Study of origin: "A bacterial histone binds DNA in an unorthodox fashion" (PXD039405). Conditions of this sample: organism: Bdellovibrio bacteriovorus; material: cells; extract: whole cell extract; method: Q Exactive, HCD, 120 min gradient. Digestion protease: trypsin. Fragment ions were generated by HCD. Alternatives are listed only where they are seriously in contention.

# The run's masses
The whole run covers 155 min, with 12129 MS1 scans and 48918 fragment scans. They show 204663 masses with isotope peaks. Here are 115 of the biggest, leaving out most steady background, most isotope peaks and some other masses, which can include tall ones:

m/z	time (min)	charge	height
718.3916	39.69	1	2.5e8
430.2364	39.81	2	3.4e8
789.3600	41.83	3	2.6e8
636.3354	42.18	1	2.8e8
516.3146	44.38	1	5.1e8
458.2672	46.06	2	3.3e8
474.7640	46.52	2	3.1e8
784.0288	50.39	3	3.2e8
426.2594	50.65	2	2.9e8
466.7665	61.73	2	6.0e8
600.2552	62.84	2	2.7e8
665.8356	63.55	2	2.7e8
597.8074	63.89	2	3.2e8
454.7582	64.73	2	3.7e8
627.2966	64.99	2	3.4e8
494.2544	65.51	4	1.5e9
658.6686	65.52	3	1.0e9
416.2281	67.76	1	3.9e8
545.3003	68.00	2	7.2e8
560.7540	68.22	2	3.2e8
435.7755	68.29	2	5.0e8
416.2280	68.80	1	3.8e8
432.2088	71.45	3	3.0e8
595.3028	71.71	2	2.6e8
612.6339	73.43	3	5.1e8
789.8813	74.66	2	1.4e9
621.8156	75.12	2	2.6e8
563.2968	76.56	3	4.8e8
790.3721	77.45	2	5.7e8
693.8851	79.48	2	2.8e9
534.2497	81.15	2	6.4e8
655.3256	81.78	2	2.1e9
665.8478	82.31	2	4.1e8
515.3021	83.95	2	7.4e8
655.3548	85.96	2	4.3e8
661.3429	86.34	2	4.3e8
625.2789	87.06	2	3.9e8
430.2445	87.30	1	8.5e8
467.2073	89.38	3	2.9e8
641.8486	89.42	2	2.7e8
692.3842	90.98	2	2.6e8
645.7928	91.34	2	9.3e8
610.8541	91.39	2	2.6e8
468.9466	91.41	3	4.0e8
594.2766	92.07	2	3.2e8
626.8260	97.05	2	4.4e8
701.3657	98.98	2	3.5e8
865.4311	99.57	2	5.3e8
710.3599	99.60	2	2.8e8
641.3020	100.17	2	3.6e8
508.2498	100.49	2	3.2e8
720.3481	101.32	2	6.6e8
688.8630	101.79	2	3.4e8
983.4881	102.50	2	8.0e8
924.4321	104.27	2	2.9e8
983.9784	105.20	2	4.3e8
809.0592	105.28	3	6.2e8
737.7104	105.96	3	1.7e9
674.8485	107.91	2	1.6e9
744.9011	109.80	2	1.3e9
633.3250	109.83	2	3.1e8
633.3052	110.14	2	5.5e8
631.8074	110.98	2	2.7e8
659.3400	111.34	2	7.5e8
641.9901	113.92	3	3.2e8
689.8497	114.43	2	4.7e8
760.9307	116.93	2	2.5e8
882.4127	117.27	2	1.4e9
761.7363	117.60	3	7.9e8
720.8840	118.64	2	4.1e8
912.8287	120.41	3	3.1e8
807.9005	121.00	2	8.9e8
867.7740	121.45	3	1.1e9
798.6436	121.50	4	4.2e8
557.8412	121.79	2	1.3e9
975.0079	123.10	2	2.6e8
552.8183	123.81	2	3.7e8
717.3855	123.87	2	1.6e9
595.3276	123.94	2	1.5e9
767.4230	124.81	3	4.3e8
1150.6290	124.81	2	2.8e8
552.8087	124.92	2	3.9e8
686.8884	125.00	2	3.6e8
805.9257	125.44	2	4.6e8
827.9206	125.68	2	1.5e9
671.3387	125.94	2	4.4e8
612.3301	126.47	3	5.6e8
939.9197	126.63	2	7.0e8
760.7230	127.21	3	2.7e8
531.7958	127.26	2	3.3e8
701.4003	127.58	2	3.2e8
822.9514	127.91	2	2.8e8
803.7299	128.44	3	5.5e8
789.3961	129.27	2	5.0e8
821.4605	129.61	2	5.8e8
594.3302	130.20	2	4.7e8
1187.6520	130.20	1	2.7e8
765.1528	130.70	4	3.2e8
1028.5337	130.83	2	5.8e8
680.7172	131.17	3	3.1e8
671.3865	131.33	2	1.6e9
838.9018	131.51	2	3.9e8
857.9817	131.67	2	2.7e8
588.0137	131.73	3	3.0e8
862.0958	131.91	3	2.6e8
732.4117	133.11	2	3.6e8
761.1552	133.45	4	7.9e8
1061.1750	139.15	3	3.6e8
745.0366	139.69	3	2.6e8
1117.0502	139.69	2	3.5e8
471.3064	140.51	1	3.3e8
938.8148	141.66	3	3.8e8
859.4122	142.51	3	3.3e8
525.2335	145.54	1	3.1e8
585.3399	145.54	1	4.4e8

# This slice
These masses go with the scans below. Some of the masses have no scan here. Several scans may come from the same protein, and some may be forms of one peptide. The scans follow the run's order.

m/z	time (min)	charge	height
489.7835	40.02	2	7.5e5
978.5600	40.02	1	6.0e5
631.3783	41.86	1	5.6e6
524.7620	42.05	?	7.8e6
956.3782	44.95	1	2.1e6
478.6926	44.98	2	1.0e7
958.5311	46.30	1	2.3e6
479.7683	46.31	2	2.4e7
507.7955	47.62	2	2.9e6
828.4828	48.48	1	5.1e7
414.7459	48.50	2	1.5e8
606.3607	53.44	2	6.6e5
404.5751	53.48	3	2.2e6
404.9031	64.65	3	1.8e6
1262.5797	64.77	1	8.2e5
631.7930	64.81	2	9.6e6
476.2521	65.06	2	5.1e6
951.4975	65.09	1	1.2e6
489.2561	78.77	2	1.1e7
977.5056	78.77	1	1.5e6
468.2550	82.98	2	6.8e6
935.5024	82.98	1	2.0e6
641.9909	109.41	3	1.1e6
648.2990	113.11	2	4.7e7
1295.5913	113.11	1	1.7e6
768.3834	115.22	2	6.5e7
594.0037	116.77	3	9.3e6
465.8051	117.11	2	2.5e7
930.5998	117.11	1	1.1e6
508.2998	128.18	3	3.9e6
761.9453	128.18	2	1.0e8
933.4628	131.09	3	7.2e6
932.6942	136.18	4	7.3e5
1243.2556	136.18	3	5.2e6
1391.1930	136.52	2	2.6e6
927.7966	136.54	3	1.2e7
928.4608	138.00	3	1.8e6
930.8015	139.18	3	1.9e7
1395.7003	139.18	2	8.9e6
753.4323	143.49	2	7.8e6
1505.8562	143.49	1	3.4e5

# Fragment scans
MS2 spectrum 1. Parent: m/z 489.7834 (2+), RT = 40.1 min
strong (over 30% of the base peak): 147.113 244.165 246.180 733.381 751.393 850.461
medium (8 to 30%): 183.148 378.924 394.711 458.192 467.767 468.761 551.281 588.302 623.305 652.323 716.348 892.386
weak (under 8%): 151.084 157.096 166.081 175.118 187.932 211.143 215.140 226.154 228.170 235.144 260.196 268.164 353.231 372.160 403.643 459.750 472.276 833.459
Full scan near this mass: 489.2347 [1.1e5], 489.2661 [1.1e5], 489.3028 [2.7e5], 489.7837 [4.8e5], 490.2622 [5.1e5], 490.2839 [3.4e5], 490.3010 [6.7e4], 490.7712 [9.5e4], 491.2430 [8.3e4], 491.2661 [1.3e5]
Peak annotations:
mz,ion
147.113,y1
211.143,b2-NH3
228.170,b2
246.180,y2
551.281,y5
652.323,y6
716.348,b7-NH3
733.381,b7
751.393,y7
850.461,y8
Possible identities:
1. KVVTPADVK plus a sodium ion in place of a proton (+21.982 Da), site not determined (90%)
Source protein: Copper-containing nitrite reductase (Bd2608, Q6MK08)

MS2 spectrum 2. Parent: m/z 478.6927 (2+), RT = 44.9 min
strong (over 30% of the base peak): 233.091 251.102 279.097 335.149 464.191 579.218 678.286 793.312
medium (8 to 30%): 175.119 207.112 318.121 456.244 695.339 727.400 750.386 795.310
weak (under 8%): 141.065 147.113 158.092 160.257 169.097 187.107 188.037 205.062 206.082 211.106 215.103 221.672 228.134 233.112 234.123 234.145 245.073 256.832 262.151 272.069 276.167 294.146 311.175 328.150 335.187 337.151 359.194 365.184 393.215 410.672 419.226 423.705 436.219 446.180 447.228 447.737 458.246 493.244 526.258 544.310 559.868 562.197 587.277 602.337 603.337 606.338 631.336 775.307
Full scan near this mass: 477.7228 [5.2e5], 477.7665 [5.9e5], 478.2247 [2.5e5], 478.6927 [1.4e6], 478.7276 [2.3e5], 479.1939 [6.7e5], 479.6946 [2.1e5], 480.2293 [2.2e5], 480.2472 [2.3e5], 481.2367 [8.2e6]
Peak annotations:
mz,ion
158.092,y1-NH3
175.119,y1
187.107,internal-DV-CO
215.103,internal-DV
251.102,a2
279.097,b2
318.121,y2-NH3
335.149,y2
446.180,y3-H2O
464.191,y3
562.197,y4-NH3
579.218,y4
678.286,y5
775.307,y6-H2O
793.312,y6
Possible identities:
1. YDVDEC(cam)R (99%)
Source protein: DNA-directed RNA polymerase subunit beta (rpoB, Q6MJ09)

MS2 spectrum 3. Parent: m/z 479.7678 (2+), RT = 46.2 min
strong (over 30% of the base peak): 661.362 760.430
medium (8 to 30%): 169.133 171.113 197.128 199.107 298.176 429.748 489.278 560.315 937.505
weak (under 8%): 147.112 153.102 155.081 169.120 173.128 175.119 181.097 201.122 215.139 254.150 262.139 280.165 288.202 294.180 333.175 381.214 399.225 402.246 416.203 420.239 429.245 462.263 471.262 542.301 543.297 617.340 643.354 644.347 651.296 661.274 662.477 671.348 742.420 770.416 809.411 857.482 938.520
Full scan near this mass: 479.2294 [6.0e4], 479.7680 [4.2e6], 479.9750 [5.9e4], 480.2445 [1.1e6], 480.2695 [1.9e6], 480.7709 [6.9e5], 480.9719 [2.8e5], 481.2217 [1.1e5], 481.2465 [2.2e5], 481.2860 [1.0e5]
Peak annotations:
mz,ion
169.133,internal-PV-CO
171.113,a2
173.128,internal-VT-CO
175.119,y1
181.097,b2-H2O
197.128,internal-PV
199.107,b2
201.122,internal-VT
280.165,b3-H2O
288.202,y2
298.176,b3
381.214,b4-H2O
399.225,b4
402.246,y3
420.239,y8-H2O²⁺
429.245,y8²⁺
489.278,y4
542.301,y5-H2O
560.315,y5
643.354,y6-H2O
661.362,y6
742.420,y7-H2O
760.430,y7
857.482,y8
Possible identities:
1. TPVTASNIR (99%)
Source protein: DNA-directed RNA polymerase subunit beta (rpoB, Q6MJ09)

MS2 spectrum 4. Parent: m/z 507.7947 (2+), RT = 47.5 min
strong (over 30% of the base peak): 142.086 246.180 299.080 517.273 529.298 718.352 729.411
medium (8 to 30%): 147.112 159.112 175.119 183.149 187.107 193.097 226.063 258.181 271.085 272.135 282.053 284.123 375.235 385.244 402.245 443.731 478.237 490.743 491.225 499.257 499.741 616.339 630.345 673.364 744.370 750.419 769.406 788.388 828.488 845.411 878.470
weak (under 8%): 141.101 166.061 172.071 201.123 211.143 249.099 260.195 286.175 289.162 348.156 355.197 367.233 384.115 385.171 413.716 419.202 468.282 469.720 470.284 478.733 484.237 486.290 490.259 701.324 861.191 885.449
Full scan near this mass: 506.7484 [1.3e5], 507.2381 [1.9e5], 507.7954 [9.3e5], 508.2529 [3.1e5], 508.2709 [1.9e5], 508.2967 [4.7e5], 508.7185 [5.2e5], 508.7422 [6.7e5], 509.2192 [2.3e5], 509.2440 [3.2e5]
Compared with scan 1, this peptide measures about 36.02 Da heavier. Shared peaks include that scan's y1 and y2. Moved by the same mass: scan 1's b7 to 769.406.
Peak annotations:
mz,ion
147.112,y1
159.112,a1
246.180,y2
258.181,a2
284.123,internal-PAD
286.175,b2
367.233,b3-H2O
385.171,internal-TPAD
385.244,b3
468.282,b4-H2O
486.290,b4
529.298,y5
630.345,y6
729.411,y7
769.406,b7
828.488,y8
Possible identities:
1. K(cm)VVTPADVK (75%)
Source protein: Copper-containing nitrite reductase (Bd2608, Q6MK08), if the peptide is right

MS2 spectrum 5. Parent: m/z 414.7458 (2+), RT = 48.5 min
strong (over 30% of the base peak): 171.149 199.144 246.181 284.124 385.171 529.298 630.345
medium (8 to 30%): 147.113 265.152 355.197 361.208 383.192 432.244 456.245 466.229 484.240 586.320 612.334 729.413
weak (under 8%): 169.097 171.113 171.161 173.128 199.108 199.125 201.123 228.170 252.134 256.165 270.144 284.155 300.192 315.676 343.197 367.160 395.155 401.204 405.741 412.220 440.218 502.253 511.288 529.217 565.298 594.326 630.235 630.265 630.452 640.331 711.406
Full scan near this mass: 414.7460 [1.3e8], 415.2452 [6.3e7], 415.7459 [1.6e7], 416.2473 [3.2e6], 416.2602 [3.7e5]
Peak annotations:
mz,ion
147.113,y1
169.097,internal-PA
171.113,internal-TP-CO
171.149,a2
173.128,internal-VT-CO
199.108,internal-TP
199.144,b2
201.123,internal-VT
228.170,y2-H2O
246.181,y2
252.134,internal-TPA-H2O
265.152,y5²⁺
270.144,internal-TPA
284.124,internal-PAD
300.192,b3
315.676,y6²⁺
343.197,y3-H2O
361.208,y3
383.192,internal-PADV
385.171,internal-TPAD
405.741,p-H2O²⁺
432.244,y4
511.288,y5-H2O
529.298,y5
565.298,b6-H2O
612.334,y6-H2O
630.345,y6
711.406,y7-H2O
729.413,y7
Possible identities:
1. VVTPADVK (99%)
Source protein: Copper-containing nitrite reductase (Bd2608, Q6MK08)

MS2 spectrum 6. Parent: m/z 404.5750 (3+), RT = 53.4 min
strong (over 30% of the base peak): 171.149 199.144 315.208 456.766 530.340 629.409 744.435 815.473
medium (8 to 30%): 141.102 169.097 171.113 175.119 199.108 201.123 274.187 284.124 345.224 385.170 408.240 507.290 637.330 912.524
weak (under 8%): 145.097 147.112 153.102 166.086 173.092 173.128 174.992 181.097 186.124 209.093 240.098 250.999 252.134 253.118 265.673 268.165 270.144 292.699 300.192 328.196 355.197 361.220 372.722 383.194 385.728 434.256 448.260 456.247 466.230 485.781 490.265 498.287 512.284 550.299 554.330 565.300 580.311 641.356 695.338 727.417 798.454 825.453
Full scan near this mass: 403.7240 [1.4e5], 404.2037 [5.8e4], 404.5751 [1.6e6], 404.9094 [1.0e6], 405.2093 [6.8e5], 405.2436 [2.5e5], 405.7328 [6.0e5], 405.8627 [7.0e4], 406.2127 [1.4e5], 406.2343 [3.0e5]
Compared with scan 5, this peptide measures about 383.23 Da heavier. The peaks in common include that scan's b2 and b3. Shifted by that mass: scan 5's y1 to 530.340 (y4 here), y2 to 629.409 (y5 here), y3 to 744.435 (y6 here), y4 to 815.473 (y7 here), y5 to 912.524 (y8 here).
Peak annotations:
mz,ion
141.102,internal-PA-CO
169.097,internal-PA
171.113,internal-AV
171.149,a2
173.128,internal-VT-CO
175.119,y1
181.097,internal-TP-H2O
199.108,internal-TP
199.144,b2
201.123,internal-VT
252.134,internal-TPA-H2O
265.673,y4²⁺
270.144,internal-TPA
274.187,y2
284.124,internal-PAD
300.192,b3
315.208,y5²⁺
328.196,y3-NH3
345.224,y3
372.722,y6²⁺
383.194,internal-PADV
385.170,internal-TPAD
408.240,y7²⁺
456.766,y8²⁺
498.287,y9-H2O²⁺
507.290,y9²⁺
530.340,y4
565.300,b6-H2O
629.409,y5
744.435,y6
815.473,y7
912.524,y8
Possible identities:
1. VVTPADVK(cam)AVR (90%)
Source protein: Copper-containing nitrite reductase (Bd2608, Q6MK08)

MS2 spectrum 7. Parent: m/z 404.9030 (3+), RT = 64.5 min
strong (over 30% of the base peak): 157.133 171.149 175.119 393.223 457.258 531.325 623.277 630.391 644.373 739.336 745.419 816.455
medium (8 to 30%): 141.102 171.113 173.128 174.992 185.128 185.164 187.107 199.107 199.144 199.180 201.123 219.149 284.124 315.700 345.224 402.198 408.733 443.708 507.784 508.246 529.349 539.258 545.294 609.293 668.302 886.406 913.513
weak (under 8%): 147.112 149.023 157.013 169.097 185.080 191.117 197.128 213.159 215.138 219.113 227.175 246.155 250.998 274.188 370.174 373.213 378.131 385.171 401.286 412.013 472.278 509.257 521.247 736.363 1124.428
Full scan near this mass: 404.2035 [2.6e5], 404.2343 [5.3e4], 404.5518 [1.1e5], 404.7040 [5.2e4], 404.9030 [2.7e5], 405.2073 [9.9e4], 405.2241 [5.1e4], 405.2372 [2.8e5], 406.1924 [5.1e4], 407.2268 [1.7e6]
Against scan 6, the neutral mass is about 0.98 Da heavier. The peaks in common include that scan's b2, y1, y2 and y3. Moved by the same mass, divided by the ion's charge: scan 6's y4 to 531.325, y5 to 630.391, y5²⁺ to 315.700, y6 to 745.419, y6²⁺ to 373.213.
Peak annotations:
mz,ion
171.149,a2
175.119,y1
199.144,b2
274.188,y2
284.124,internal-PAD
315.700,y5²⁺
345.224,y3
373.213,y6²⁺
385.171,internal-TPAD
408.733,y7²⁺
457.258,y8²⁺
507.784,y9²⁺
531.325,y4
630.391,y5
745.419,y6
816.455,y7
913.513,y8
Possible identities:
1. VVTPADVK(cm)AVR (75%)
Source protein: Copper-containing nitrite reductase (Bd2608, Q6MK08), if the peptide is right

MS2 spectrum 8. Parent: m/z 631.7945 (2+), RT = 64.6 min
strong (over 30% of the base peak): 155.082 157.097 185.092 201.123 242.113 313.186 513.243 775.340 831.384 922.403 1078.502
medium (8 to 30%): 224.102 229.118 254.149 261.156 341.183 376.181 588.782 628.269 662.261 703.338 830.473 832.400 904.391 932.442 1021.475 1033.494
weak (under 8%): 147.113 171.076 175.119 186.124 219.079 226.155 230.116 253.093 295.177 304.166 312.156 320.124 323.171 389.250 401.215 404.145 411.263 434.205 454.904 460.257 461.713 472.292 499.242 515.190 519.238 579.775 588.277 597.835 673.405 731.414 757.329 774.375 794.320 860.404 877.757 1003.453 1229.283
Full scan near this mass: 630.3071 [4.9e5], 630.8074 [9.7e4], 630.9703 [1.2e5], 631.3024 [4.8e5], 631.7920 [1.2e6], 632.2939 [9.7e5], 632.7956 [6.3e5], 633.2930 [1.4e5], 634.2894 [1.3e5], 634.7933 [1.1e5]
Peak annotations:
mz,ion
147.113,y1
155.082,internal-PG
157.097,a2
185.092,b2
186.124,y2-H2O
224.102,b3-H2O
242.113,b3
253.093,internal-DH
254.149,internal-PGV
261.156,y3
304.166,internal-GVF
313.186,a4
323.171,b4-H2O
341.183,b4
376.181,y4
461.713,y8²⁺
513.243,y5
515.190,internal-FDHD
588.277,y11²⁺
628.269,y6
757.329,y7-H2O
775.340,y7
904.391,y8-H2O
922.403,y8
1003.453,y9-H2O
1021.475,y9
1078.502,y10
Possible identities:
1. SPGVFFDHDGGK (99%)
Source protein: DNA-directed RNA polymerase subunit beta (rpoB, Q6MJ09)
Probable co-eluting peptide: DITTGAGNDIER (2+, m/z 631.30): y1 175.119, b2 229.118, y6 703.338, y7 774.375, y9 932.442, y10 1033.494

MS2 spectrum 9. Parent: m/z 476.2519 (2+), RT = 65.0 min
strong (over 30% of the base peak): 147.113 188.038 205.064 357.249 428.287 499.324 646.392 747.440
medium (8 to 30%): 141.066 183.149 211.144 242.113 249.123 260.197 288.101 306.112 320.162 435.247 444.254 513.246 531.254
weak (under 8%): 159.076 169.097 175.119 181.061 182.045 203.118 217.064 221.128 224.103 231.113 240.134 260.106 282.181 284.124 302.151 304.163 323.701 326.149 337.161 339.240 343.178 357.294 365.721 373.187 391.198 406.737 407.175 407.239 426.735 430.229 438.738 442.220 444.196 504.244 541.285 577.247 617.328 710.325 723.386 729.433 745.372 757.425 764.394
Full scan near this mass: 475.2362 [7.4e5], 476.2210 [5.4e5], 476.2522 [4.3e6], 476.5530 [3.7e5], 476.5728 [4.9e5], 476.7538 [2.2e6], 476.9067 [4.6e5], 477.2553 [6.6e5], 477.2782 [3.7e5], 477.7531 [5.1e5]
Peak annotations:
mz,ion
141.066,b2-CH4SO
147.113,y1
169.097,internal-AP
183.149,internal-PI-CO
205.064,b2
211.144,internal-PI
221.128,internal-TF-CO
231.113,internal-TF-H2O
240.134,internal-AAP
242.113,b3-CH4SO
249.123,internal-TF
260.197,y2
282.181,internal-API
288.101,b3-H2O
302.151,internal-TFA-H2O
306.112,b3
320.162,internal-TFA
323.701,y6²⁺
339.240,y3-H2O
357.249,y3
391.198,internal-TFAA
428.287,y4
438.738,y8-H2O²⁺
444.254,p-CH4SO²⁺
499.324,y5
531.254,b6-CH4SO
577.247,b6-H2O
646.392,y6
729.433,y7-H2O
747.440,y7
Possible identities:
1. GM(ox)TFAAPIK (99%)
Source protein: DNA-directed RNA polymerase subunit beta (rpoB, Q6MJ09)

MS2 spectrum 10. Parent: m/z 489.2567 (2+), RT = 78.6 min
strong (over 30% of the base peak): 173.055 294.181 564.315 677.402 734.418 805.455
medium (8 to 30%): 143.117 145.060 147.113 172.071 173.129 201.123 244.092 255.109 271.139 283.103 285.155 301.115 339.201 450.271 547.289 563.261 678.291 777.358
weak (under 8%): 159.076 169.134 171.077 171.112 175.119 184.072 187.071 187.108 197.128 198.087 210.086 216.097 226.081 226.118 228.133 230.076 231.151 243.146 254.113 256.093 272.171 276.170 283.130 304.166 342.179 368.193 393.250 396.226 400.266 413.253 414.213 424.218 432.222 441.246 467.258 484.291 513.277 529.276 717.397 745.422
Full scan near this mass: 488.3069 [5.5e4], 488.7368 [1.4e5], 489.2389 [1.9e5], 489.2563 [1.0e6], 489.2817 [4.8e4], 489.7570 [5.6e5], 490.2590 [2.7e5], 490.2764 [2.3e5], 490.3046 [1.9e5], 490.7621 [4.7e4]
Peak annotations:
mz,ion
143.117,internal-GL-CO
145.060,a2
147.113,y1
159.076,internal-DA-CO
171.112,internal-GL
172.071,internal-NG
173.055,b2
187.071,internal-DA
216.097,a3
226.081,b3-H2O
228.133,internal-LN
244.092,b3
271.139,internal-NGV
276.170,y2-H2O
283.103,b4-H2O
285.155,internal-GLN
294.181,y2
301.115,b4
304.166,internal-GVF
339.201,y6²⁺
342.179,internal-GLNG
393.250,y3
450.271,y4
547.289,y5-NH3
564.315,y5
677.402,y6
717.397,y7-NH3
734.418,y7
805.455,y8
Possible identities:
1. GDAGLNGVFK (99%)
Source protein: DNA-directed RNA polymerase subunit beta (rpoB, Q6MJ09)

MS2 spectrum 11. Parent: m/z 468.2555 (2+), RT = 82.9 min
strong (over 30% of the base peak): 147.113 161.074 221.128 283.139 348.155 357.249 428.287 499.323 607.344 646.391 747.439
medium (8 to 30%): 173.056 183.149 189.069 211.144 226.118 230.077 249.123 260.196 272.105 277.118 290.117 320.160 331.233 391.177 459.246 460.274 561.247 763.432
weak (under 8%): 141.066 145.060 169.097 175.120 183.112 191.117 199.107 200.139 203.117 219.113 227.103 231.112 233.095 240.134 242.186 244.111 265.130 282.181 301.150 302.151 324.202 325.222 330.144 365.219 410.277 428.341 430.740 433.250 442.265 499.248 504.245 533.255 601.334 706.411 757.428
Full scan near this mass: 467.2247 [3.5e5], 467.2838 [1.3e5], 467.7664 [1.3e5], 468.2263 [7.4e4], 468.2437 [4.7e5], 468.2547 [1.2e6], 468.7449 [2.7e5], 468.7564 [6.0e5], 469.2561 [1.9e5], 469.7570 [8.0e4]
Against scan 9, this peptide measures about 15.99 Da lighter. The peaks in common include that scan's y1, y2, y3, y4, y5, y6 and y7. Shifted by that mass: scan 9's b2 to 189.069, b3 to 290.117.
Peak annotations:
mz,ion
147.113,y1
161.074,a2
169.097,internal-AP
183.149,internal-PI-CO
189.069,b2
191.117,internal-FA-CO
211.144,internal-PI
219.113,internal-FA
221.128,internal-TF-CO
231.112,internal-TF-H2O
233.095,internal-MT
240.134,internal-AAP
242.186,y2-H2O
249.123,internal-TF
260.196,y2
272.105,b3-H2O
282.181,internal-API
290.117,b3
302.151,internal-TFA-H2O
320.160,internal-TFA
357.249,y3
365.219,y7-H2O²⁺
410.277,y4-H2O
428.287,y4
430.740,y8-H2O²⁺
459.246,p-H2O²⁺
499.323,y5
561.247,b6-H2O
646.391,y6
747.439,y7
Possible identities:
1. GMTFAAPIK (99%)
Source protein: DNA-directed RNA polymerase subunit beta (rpoB, Q6MJ09)
Probable co-eluting peptide: GDGVFEAIK (2+, m/z 468.25): b2 173.056, b3 230.077, y3 331.233, y4 460.274, y5 607.344, y6 706.411, y7 763.432

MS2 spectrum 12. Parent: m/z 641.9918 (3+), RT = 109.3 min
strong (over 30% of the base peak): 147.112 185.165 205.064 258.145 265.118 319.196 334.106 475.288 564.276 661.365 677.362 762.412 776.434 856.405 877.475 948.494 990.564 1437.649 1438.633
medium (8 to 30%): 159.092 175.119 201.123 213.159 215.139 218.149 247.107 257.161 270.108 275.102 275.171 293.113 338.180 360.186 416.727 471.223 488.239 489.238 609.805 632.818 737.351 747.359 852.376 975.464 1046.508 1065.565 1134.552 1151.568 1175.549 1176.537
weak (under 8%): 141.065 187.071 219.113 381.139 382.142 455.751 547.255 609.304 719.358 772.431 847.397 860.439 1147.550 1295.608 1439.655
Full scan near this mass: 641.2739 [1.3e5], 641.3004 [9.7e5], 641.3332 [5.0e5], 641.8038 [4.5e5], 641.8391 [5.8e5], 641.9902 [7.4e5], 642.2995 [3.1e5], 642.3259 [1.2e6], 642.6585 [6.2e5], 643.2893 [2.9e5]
Peak annotations:
mz,ion
147.112,y1
159.092,imm(W)
185.165,a2
213.159,b2
257.161,y2-H2O
258.145,y2-NH3
275.171,y2
737.351,y6
747.359,internal-PYRGSW
847.397,y14-H2O²⁺
852.376,y7
856.405,y14²⁺
1295.608,y11
Possible identities:
1. VIPYRGSWLDAEFDQK (90%)
Source protein: DNA-directed RNA polymerase subunit beta (rpoB, Q6MJ09)

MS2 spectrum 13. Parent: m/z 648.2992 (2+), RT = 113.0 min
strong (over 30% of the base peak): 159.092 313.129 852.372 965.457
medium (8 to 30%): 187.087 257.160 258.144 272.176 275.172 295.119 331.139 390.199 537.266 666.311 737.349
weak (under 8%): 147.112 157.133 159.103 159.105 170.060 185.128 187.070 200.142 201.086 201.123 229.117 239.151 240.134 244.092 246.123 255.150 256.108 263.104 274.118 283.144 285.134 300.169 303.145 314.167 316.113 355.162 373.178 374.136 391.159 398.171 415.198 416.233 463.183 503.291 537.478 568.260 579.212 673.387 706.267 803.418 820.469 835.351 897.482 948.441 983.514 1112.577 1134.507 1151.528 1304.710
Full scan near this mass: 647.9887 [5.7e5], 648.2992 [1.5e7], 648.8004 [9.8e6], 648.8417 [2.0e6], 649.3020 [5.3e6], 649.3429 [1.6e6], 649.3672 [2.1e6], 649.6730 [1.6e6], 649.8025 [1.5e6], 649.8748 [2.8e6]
Relative to scan 12, this peptide measures about 628.37 Da lighter. Shared peaks include that scan's y1, y2, y6 and y7.
Peak annotations:
mz,ion
147.112,y1
159.092,imm(W)
187.070,internal-DA
201.086,internal-AE
201.123,internal-LD-CO
229.117,internal-LD
244.092,internal-DQ
246.123,internal-SW-CO
256.108,internal-SW-H2O
257.160,y2-H2O
258.144,y2-NH3
263.104,internal-FD
272.176,internal-WL-CO
274.118,internal-SW
275.172,y2
300.169,internal-WL
303.145,a3
313.129,b3-H2O
316.113,internal-DAE
331.139,b3
390.199,y3
391.159,internal-FDQ
415.198,internal-WLD
463.183,internal-DAEF
537.266,y4
666.311,y5
737.349,y6
835.351,y7-NH3
852.372,y7
948.441,y8-NH3
965.457,y8
1134.507,y9-NH3
1151.528,y9
Possible identities:
1. GSWLDAEFDQK (99%)
Source protein: DNA-directed RNA polymerase subunit beta (rpoB, Q6MJ09)

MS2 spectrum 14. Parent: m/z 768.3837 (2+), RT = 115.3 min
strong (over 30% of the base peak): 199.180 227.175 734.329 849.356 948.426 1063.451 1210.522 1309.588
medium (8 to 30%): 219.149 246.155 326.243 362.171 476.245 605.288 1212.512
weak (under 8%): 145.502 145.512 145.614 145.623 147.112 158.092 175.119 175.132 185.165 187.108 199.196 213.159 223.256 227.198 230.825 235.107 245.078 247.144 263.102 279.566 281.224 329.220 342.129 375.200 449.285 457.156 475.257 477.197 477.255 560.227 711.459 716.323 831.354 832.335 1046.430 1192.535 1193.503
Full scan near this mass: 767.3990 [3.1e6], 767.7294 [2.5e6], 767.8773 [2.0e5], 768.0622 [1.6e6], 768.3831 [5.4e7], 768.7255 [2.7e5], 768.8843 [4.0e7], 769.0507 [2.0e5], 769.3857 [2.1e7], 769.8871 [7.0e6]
Peak annotations:
mz,ion
158.092,y1-NH3
175.119,y1
185.165,internal-IV-CO
199.180,a2
213.159,internal-IV
219.149,internal-VF-CO
227.175,b2
235.107,internal-FD-CO
245.078,internal-DE
246.155,y2
247.144,internal-VF
263.102,internal-FD
326.243,b3
362.171,internal-VFD
375.200,y3
475.257,internal-IVFD
476.245,y4
477.197,internal-FDVD
605.288,y5
716.323,y6-H2O
734.329,y6
832.335,y7-NH3
849.356,y7
948.426,y8
1046.430,y9-NH3
1063.451,y9
1193.503,y10-NH3
1210.522,y10
1309.588,y11
Possible identities:
1. LIVFDVDEETEAR (99%)
Source protein: DNA-directed RNA polymerase subunit beta (rpoB, Q6MJ09)

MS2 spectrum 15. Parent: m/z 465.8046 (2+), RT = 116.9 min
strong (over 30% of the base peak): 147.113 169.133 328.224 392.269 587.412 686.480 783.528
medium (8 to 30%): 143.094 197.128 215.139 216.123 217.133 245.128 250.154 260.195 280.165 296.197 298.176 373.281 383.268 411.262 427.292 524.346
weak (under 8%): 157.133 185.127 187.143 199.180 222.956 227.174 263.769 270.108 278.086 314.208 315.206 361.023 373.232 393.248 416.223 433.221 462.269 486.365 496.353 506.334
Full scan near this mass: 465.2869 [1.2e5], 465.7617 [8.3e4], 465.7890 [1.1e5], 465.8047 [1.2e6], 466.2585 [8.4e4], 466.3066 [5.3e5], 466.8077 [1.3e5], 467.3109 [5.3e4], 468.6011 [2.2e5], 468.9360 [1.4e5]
Peak annotations:
mz,ion
147.113,y1
169.133,internal-PV-CO
187.143,internal-TI-CO
197.128,internal-PV
199.180,internal-IL-CO
215.139,internal-TI
217.133,a2
227.174,internal-IL
245.128,b2
260.195,y2
280.165,internal-PVT-H2O
296.197,internal-VTI-H2O
298.176,internal-PVT
314.208,internal-VTI
328.224,internal-TIL
373.281,y3
383.268,y7-H2O²⁺
392.269,y7²⁺
411.262,internal-PVTI
427.292,internal-VTIL
486.365,y4
524.346,internal-PVTIL
587.412,y5
686.480,y6
783.528,y7
Possible identities:
1. FPVTILLK (99%)
Source protein: DNA-directed RNA polymerase subunit beta (rpoB, Q6MJ09)

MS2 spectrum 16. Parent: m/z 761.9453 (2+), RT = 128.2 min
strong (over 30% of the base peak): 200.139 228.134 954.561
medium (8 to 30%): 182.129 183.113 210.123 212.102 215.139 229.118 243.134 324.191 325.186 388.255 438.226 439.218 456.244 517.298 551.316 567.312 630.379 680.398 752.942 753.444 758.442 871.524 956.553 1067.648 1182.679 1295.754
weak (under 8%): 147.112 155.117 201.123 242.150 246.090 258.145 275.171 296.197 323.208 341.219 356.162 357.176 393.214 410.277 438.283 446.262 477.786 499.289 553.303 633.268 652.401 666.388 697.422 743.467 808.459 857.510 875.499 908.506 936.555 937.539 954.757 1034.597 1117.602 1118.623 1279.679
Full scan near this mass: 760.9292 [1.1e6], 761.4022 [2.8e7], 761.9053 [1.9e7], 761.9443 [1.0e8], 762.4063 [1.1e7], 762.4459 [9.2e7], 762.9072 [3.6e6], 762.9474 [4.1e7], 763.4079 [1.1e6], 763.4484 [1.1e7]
Peak annotations:
mz,ion
147.112,y1
200.139,a2
201.123,internal-ID-CO
210.123,b2-H2O
212.102,internal-PN
228.134,b2
229.118,internal-ID
242.150,internal-LQ
258.145,y2-NH3
275.171,y2
323.208,b3-H2O
324.191,b3-NH3
325.186,internal-IPN
341.219,b3
388.255,y3
439.218,b4-NH3
456.244,b4
477.786,y8²⁺
499.289,y4-H2O
517.298,y4
551.316,b5-H2O
567.312,internal-PNLIE
630.379,y5
666.388,b6
680.398,internal-PNLIEL
743.467,y6
752.942,p-H2O²⁺
753.444,p-H2O²⁺ 13C
857.510,y7
875.499,b8-H2O
936.555,y8-H2O
937.539,y8-NH3
954.561,y8
1067.648,y9
1118.623,b10-NH3
1182.679,y10
1295.754,y11
Possible identities:
1. QVIDIPNLIELQK (99%)
Source protein: DNA-directed RNA polymerase subunit beta (rpoB, Q6MJ09)
Probable co-eluting peptide: EIMNYIGALALEGK (2+, m/z 761.40): b2 243.134, y4 446.262, y8 758.442, y9 871.524, y12 1279.679

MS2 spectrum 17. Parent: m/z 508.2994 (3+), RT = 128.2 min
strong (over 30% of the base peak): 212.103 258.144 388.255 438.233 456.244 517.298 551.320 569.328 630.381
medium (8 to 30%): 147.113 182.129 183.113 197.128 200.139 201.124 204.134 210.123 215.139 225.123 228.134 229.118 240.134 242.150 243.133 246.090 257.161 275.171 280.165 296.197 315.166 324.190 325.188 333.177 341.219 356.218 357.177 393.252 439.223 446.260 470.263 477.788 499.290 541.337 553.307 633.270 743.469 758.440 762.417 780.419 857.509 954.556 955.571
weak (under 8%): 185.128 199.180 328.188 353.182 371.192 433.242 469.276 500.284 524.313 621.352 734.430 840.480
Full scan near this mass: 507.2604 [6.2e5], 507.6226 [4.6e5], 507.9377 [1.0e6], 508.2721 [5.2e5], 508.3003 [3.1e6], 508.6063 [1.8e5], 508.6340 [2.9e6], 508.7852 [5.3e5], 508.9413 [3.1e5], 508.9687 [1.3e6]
The same neutral mass as scan 16, in a different charge state and at about the same time. Shared peaks include that scan's y2, y3, y4, y5, y6, y7, y8 and y8²⁺.
Peak annotations:
mz,ion
147.113,y1
200.139,a2
201.124,internal-ID-CO
210.123,b2-H2O
212.103,internal-PN
215.139,internal-IE-CO
225.123,internal-IE-H2O
228.134,b2
229.118,internal-ID
242.150,internal-LQ
243.133,internal-IE
257.161,y2-H2O
258.144,y2-NH3
275.171,y2
324.190,b3-NH3
325.188,internal-IPN
328.188,internal-VID
341.219,b3
353.182,internal-ELQ-H2O
356.218,internal-LIE
371.192,internal-ELQ
388.255,y3
438.233,b4-H2O
439.223,b4-NH3
456.244,b4
470.263,internal-NLIE
477.788,y8²⁺
499.290,y4-H2O
517.298,y4
541.337,a5
551.320,b5-H2O
569.328,b5
630.381,y5
743.469,y6
762.417,b7-H2O
780.419,b7
840.480,y7-NH3
857.509,y7
954.556,y8
Possible identities:
1. QVIDIPNLIELQK (99%)
Source protein: DNA-directed RNA polymerase subunit beta (rpoB, Q6MJ09)

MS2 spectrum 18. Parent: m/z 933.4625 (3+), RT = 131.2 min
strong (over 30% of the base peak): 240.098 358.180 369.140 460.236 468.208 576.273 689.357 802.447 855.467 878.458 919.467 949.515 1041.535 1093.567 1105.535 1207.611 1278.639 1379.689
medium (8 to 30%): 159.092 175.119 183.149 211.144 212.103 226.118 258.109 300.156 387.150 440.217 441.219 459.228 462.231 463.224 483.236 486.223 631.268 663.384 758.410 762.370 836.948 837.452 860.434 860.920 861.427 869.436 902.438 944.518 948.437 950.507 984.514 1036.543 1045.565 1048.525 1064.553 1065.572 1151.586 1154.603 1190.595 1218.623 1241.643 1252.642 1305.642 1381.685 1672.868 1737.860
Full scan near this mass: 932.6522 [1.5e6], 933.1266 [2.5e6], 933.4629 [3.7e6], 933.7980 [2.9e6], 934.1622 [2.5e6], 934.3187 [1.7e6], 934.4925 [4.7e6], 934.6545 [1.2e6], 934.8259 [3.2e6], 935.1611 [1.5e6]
Peak annotations:
mz,ion
175.119,y1
183.149,internal-IP-CO
211.144,internal-IP
240.098,b2-H2O
258.109,b2
300.156,internal-LGE
358.180,internal-PLM(ox)
369.140,b3-H2O
387.150,b3
459.228,internal-PLM(ox)T
462.231,y4
468.208,b4-H2O
486.223,b4
576.273,y5
631.268,b5-H2O
689.357,y6
762.370,b6
802.447,y7
860.434,y16-NH3²⁺
948.437,b8
949.515,y8
1036.543,y9
1093.567,y10
1190.595,y11-NH3
1207.611,y11
1278.639,y12
1379.689,y13
1672.868,y16-CH4SO
Possible identities:
1. EQEVYLGEIPLM(ox)TANGSFIINGTER isolated at M+1 (99%)
Source protein: DNA-directed RNA polymerase subunit beta (rpoB, Q6MJ09)

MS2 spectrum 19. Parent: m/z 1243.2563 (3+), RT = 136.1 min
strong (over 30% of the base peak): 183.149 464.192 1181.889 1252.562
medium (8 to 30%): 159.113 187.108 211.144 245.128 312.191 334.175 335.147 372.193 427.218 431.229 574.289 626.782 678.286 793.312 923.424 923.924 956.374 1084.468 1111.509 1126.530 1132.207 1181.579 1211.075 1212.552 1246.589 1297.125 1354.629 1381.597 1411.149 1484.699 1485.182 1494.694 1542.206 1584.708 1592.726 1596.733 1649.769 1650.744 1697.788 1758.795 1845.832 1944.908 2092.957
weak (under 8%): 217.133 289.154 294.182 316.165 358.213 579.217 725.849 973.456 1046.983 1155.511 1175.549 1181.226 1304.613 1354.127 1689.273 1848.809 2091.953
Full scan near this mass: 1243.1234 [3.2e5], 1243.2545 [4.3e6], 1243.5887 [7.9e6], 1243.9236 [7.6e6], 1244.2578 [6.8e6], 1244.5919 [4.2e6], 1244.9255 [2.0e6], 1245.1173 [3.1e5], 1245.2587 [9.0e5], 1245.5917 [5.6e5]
Against scan 2, this peptide measures about 2771.38 Da heavier. Recurring here: scan 2's y2, y3, y4, y5 and y6.
Peak annotations:
mz,ion
159.113,a2
183.149,internal-PI-CO
187.108,b2
211.144,internal-PI
217.133,internal-FP-CO
245.128,internal-FP
294.182,internal-PIT-H2O
312.191,internal-PIT
316.165,b3-H2O
334.175,b3
335.147,y2
358.213,internal-FPI
427.218,internal-PITD
431.229,b4
464.192,y3
574.289,internal-PITDF
579.217,y4
626.782,y10²⁺
678.286,y5
793.312,y6
923.424,y15²⁺
923.924,y15²⁺ 13C
956.374,y7
1084.468,y8
1155.511,y9
1181.226,y30³⁺
1211.075,y20²⁺
1246.589,y21²⁺
1252.562,y10
1297.125,y22²⁺
1354.127,y23²⁺
1354.629,y23²⁺ 13C
1381.597,y11
1411.149,y24²⁺
1484.699,y25²⁺
1494.694,y12
1542.206,y26²⁺
1592.726,y27²⁺
1689.273,y29-NH3²⁺
1697.788,y29²⁺
1758.795,y14
1845.832,y15
1944.908,y16
2091.953,y17
2092.957,y17 13C
Possible identities:
1. SVFPITDFNNTASLEFVSYTLEPAKYDVDEC(cam)R (99%)
Source protein: DNA-directed RNA polymerase subunit beta (rpoB, Q6MJ09)

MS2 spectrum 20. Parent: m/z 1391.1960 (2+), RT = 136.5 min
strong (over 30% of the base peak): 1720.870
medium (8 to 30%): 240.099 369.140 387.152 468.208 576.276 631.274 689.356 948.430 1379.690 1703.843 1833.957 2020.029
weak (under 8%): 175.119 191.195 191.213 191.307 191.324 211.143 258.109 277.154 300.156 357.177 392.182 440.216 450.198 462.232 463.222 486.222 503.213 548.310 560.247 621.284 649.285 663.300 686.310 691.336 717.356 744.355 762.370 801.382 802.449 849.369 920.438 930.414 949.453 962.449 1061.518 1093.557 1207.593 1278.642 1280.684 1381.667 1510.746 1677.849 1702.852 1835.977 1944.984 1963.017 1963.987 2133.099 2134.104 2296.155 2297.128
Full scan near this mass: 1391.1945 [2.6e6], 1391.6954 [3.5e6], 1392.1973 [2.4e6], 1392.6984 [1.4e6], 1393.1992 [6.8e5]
Peak annotations:
mz,ion
175.119,y1
211.143,internal-IP
240.099,b2-H2O
258.109,b2
277.154,internal-YL
300.156,internal-LGE
357.177,internal-QEV
369.140,b3-H2O
387.152,b3
392.182,internal-EVY
462.232,y4
463.222,internal-YLGE
468.208,b4-H2O
486.222,b4
576.276,y5
631.274,b5-H2O
649.285,b5
689.356,y6
744.355,b6-H2O
762.370,b6
801.382,b7-H2O
802.449,y7
920.438,a8
930.414,b8-H2O
948.430,b8
1061.518,b9
1093.557,y10
1207.593,y11
1278.642,y12
1379.690,y13
1510.746,y14
1702.852,y16-H2O
1703.843,y16-NH3
1720.870,y16
1833.957,y17
1944.984,y18-H2O
1963.017,y18
2020.029,y19
2133.099,y20
2134.104,y20 13C
2296.155,y21
Possible identities:
1. EQEVYLGEIPLMTANGSFIINGTER (99%)
Source protein: DNA-directed RNA polymerase subunit beta (rpoB, Q6MJ09)

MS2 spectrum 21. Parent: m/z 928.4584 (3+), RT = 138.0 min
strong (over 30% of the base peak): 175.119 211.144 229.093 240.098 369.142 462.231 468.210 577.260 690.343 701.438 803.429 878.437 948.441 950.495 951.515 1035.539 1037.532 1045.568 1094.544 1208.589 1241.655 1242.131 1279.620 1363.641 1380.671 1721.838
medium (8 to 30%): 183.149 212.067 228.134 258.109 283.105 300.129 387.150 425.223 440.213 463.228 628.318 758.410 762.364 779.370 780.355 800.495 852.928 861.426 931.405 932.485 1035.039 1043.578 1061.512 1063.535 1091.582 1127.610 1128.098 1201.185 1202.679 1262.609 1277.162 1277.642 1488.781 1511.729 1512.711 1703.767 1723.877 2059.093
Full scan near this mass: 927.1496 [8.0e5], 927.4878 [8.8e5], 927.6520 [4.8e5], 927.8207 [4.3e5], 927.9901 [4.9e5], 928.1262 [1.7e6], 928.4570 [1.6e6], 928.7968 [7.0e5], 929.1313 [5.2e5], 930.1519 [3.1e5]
Peak annotations:
mz,ion
175.119,y1
183.149,internal-IP-CO
211.144,internal-IP
240.098,b2-H2O
258.109,b2
369.142,b3-H2O
387.150,b3
462.231,y4
468.210,b4-H2O
577.260,y5
690.343,y6
762.364,b6
803.429,y7
852.928,y16-NH3²⁺
861.426,y16²⁺
931.405,b8-NH3
932.485,y8-H2O
948.441,b8
950.495,y8
1037.532,y9
1061.512,b9
1094.544,y10
1208.589,y11
1262.609,y12-NH3
1279.620,y12
1363.641,y13-NH3
1380.671,y13
1511.729,y14
1721.838,y16
Possible identities:
1. EQEVYLGEIPLMTANGSFIIN(deam)GTER isolated at M+1 (85%)
Source protein: DNA-directed RNA polymerase subunit beta (rpoB, Q6MJ09)

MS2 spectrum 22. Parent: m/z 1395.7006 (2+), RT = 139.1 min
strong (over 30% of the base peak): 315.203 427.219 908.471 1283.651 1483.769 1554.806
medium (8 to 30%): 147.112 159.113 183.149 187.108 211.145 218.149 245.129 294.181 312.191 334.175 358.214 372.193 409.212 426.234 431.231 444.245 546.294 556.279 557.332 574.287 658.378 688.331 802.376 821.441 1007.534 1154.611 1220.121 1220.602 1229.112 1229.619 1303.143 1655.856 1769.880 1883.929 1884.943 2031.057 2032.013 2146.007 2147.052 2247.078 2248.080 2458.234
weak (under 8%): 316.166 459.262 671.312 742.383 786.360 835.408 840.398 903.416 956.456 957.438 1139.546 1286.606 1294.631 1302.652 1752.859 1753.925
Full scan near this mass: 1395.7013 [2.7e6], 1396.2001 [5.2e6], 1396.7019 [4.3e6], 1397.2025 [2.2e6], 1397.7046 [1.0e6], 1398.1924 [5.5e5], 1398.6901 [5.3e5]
Compared with scan 19, the neutral mass is about 937.36 Da lighter. Shared peaks include that scan's b2, b3 and b4. Shifted by that mass: scan 19's y8 to 147.112 (y1 here), y9 to 218.149 (y2 here), y10 to 315.203 (y3 here), y11 to 444.245 (y4 here), y12 to 557.332 (y5 here).
Peak annotations:
mz,ion
147.112,y1
159.113,a2
183.149,internal-PI-CO
187.108,b2
211.145,internal-PI
218.149,y2
245.129,internal-FP
294.181,internal-PIT-H2O
312.191,internal-PIT
315.203,y3
316.166,b3-H2O
334.175,b3
358.214,internal-FPI
426.234,y4-H2O
427.219,y4-NH3
431.231,b4
444.245,y4
459.262,internal-FPIT
557.332,y5
574.287,internal-PITDF
658.378,y6
688.331,internal-PITDFN
742.383,y13²⁺
821.441,y7
908.471,y8
1007.534,y9
1154.611,y10
1220.121,y22-H2O²⁺
1220.602,y22-NH3²⁺
1229.112,y22²⁺
1229.619,y22²⁺ 13C
1283.651,y11
1302.652,y23²⁺
1483.769,y13
1554.806,y14
1655.856,y15
1752.859,y16-NH3
1769.880,y16
1883.929,y17
1884.943,y17 13C
2146.007,y19
2247.078,y20
2248.080,y20 13C
Possible identities:
1. SVFPITDFNNTASLEFVSYTLEPAK (99%)
Source protein: DNA-directed RNA polymerase subunit beta (rpoB, Q6MJ09)

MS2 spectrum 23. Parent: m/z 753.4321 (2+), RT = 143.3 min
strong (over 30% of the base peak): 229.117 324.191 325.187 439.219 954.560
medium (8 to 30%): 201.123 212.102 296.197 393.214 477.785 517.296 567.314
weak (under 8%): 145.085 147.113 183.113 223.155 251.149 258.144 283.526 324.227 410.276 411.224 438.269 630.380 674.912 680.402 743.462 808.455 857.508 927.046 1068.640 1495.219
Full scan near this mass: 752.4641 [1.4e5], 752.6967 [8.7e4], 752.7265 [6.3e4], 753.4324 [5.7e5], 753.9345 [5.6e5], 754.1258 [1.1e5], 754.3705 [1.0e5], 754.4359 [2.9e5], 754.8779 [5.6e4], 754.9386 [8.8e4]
Compared with scan 16, the neutral mass is about 17.03 Da lighter. Shared peaks include scan 16's y1, y4, y5, y6, y7, y8 and y8²⁺. Moved by the same mass: scan 16's b3 to 324.191, b4 to 439.219.
Peak annotations:
mz,ion
147.113,y1
183.113,a2
201.123,internal-ID-CO
212.102,internal-PN
229.117,internal-ID
258.144,y2-NH3
296.197,a3
324.191,b3
325.187,internal-IPN
411.224,a4
438.269,internal-IPNL
439.219,b4
477.785,y8²⁺
517.296,y4
567.314,internal-PNLIE
630.380,y5
743.462,y6
857.508,y7
954.560,y8
Possible identities:
1. (pyro)-QVIDIPNLIELQK (99%)
Source protein: DNA-directed RNA polymerase subunit beta (rpoB, Q6MJ09)

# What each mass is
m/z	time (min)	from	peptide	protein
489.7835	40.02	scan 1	KVVTPADVK and a sodium ion in place of a proton (+21.982 Da), position not fixed by the fragments	Copper-containing nitrite reductase (Q6MK08)
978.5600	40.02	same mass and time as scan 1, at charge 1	KVVTPADVK plus a sodium ion in place of a proton (+21.982 Da), site not determined	Copper-containing nitrite reductase (Q6MK08)
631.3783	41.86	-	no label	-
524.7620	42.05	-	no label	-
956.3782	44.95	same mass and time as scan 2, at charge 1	YDVDEC(cam)R	rpoB
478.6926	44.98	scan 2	YDVDEC(cam)R	rpoB
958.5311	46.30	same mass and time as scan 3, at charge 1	TPVTASNIR	rpoB
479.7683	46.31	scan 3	TPVTASNIR	rpoB
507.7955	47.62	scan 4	K(cm)VVTPADVK (uncertain)	Copper-containing nitrite reductase (Q6MK08), if the peptide is right
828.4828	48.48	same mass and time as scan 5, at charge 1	VVTPADVK	Copper-containing nitrite reductase (Q6MK08)
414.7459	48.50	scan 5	VVTPADVK	Copper-containing nitrite reductase (Q6MK08)
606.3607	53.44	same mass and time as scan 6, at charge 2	VVTPADVK(cam)AVR	Copper-containing nitrite reductase (Q6MK08)
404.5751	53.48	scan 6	VVTPADVK(cam)AVR	Copper-containing nitrite reductase (Q6MK08)
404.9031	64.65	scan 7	VVTPADVK(cm)AVR (uncertain)	Copper-containing nitrite reductase (Q6MK08), if the peptide is right
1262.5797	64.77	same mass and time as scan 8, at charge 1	SPGVFFDHDGGK	rpoB
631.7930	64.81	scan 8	SPGVFFDHDGGK	rpoB
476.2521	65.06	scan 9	GM(ox)TFAAPIK	rpoB
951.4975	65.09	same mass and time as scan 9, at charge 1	GM(ox)TFAAPIK	rpoB
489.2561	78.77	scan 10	GDAGLNGVFK	rpoB
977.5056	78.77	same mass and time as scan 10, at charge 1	GDAGLNGVFK	rpoB
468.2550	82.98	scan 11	GMTFAAPIK	rpoB
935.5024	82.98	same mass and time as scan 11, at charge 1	GMTFAAPIK	rpoB
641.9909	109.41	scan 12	VIPYRGSWLDAEFDQK	rpoB
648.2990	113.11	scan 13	GSWLDAEFDQK	rpoB
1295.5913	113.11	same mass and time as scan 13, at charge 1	GSWLDAEFDQK	rpoB
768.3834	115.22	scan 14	LIVFDVDEETEAR	rpoB
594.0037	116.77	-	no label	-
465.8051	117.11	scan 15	FPVTILLK	rpoB
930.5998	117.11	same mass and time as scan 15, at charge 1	FPVTILLK	rpoB
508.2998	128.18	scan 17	QVIDIPNLIELQK	rpoB
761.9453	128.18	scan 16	QVIDIPNLIELQK	rpoB
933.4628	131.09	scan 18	EQEVYLGEIPLM(ox)TANGSFIINGTER isolated at M+1	rpoB
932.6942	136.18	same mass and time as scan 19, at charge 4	SVFPITDFNNTASLEFVSYTLEPAKYDVDEC(cam)R	rpoB
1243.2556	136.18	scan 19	SVFPITDFNNTASLEFVSYTLEPAKYDVDEC(cam)R	rpoB
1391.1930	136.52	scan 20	EQEVYLGEIPLMTANGSFIINGTER	rpoB
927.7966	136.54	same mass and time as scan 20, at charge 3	EQEVYLGEIPLMTANGSFIINGTER	rpoB
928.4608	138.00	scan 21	EQEVYLGEIPLMTANGSFIIN(deam)GTER isolated at M+1	rpoB
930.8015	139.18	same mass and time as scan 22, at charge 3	SVFPITDFNNTASLEFVSYTLEPAK	rpoB
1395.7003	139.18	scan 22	SVFPITDFNNTASLEFVSYTLEPAK	rpoB
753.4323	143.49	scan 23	(pyro)-QVIDIPNLIELQK	rpoB
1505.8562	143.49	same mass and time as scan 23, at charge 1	(pyro)-QVIDIPNLIELQK	rpoB

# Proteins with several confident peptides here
- Scans 1, 5 and 6: 3 peptides of Copper-containing nitrite reductase (Bd2608, Q6MK08). These scans cover residues 455-466 of its 471 residues. Scans 4 and 7 may belong here too.
- Scans 2, 3, 8, 9, 10, 11, 12, 13, 14, 15, 16, 17, 18, 19, 20, 21, 22 and 23: 13 peptides of DNA-directed RNA polymerase subunit beta (rpoB, Q6MJ09). These scans cover residues 14-22, 32-44, 61-102, 105-113, 118-130, 137-161, 170-181, 194-209 and 222-229 of its 1412 residues.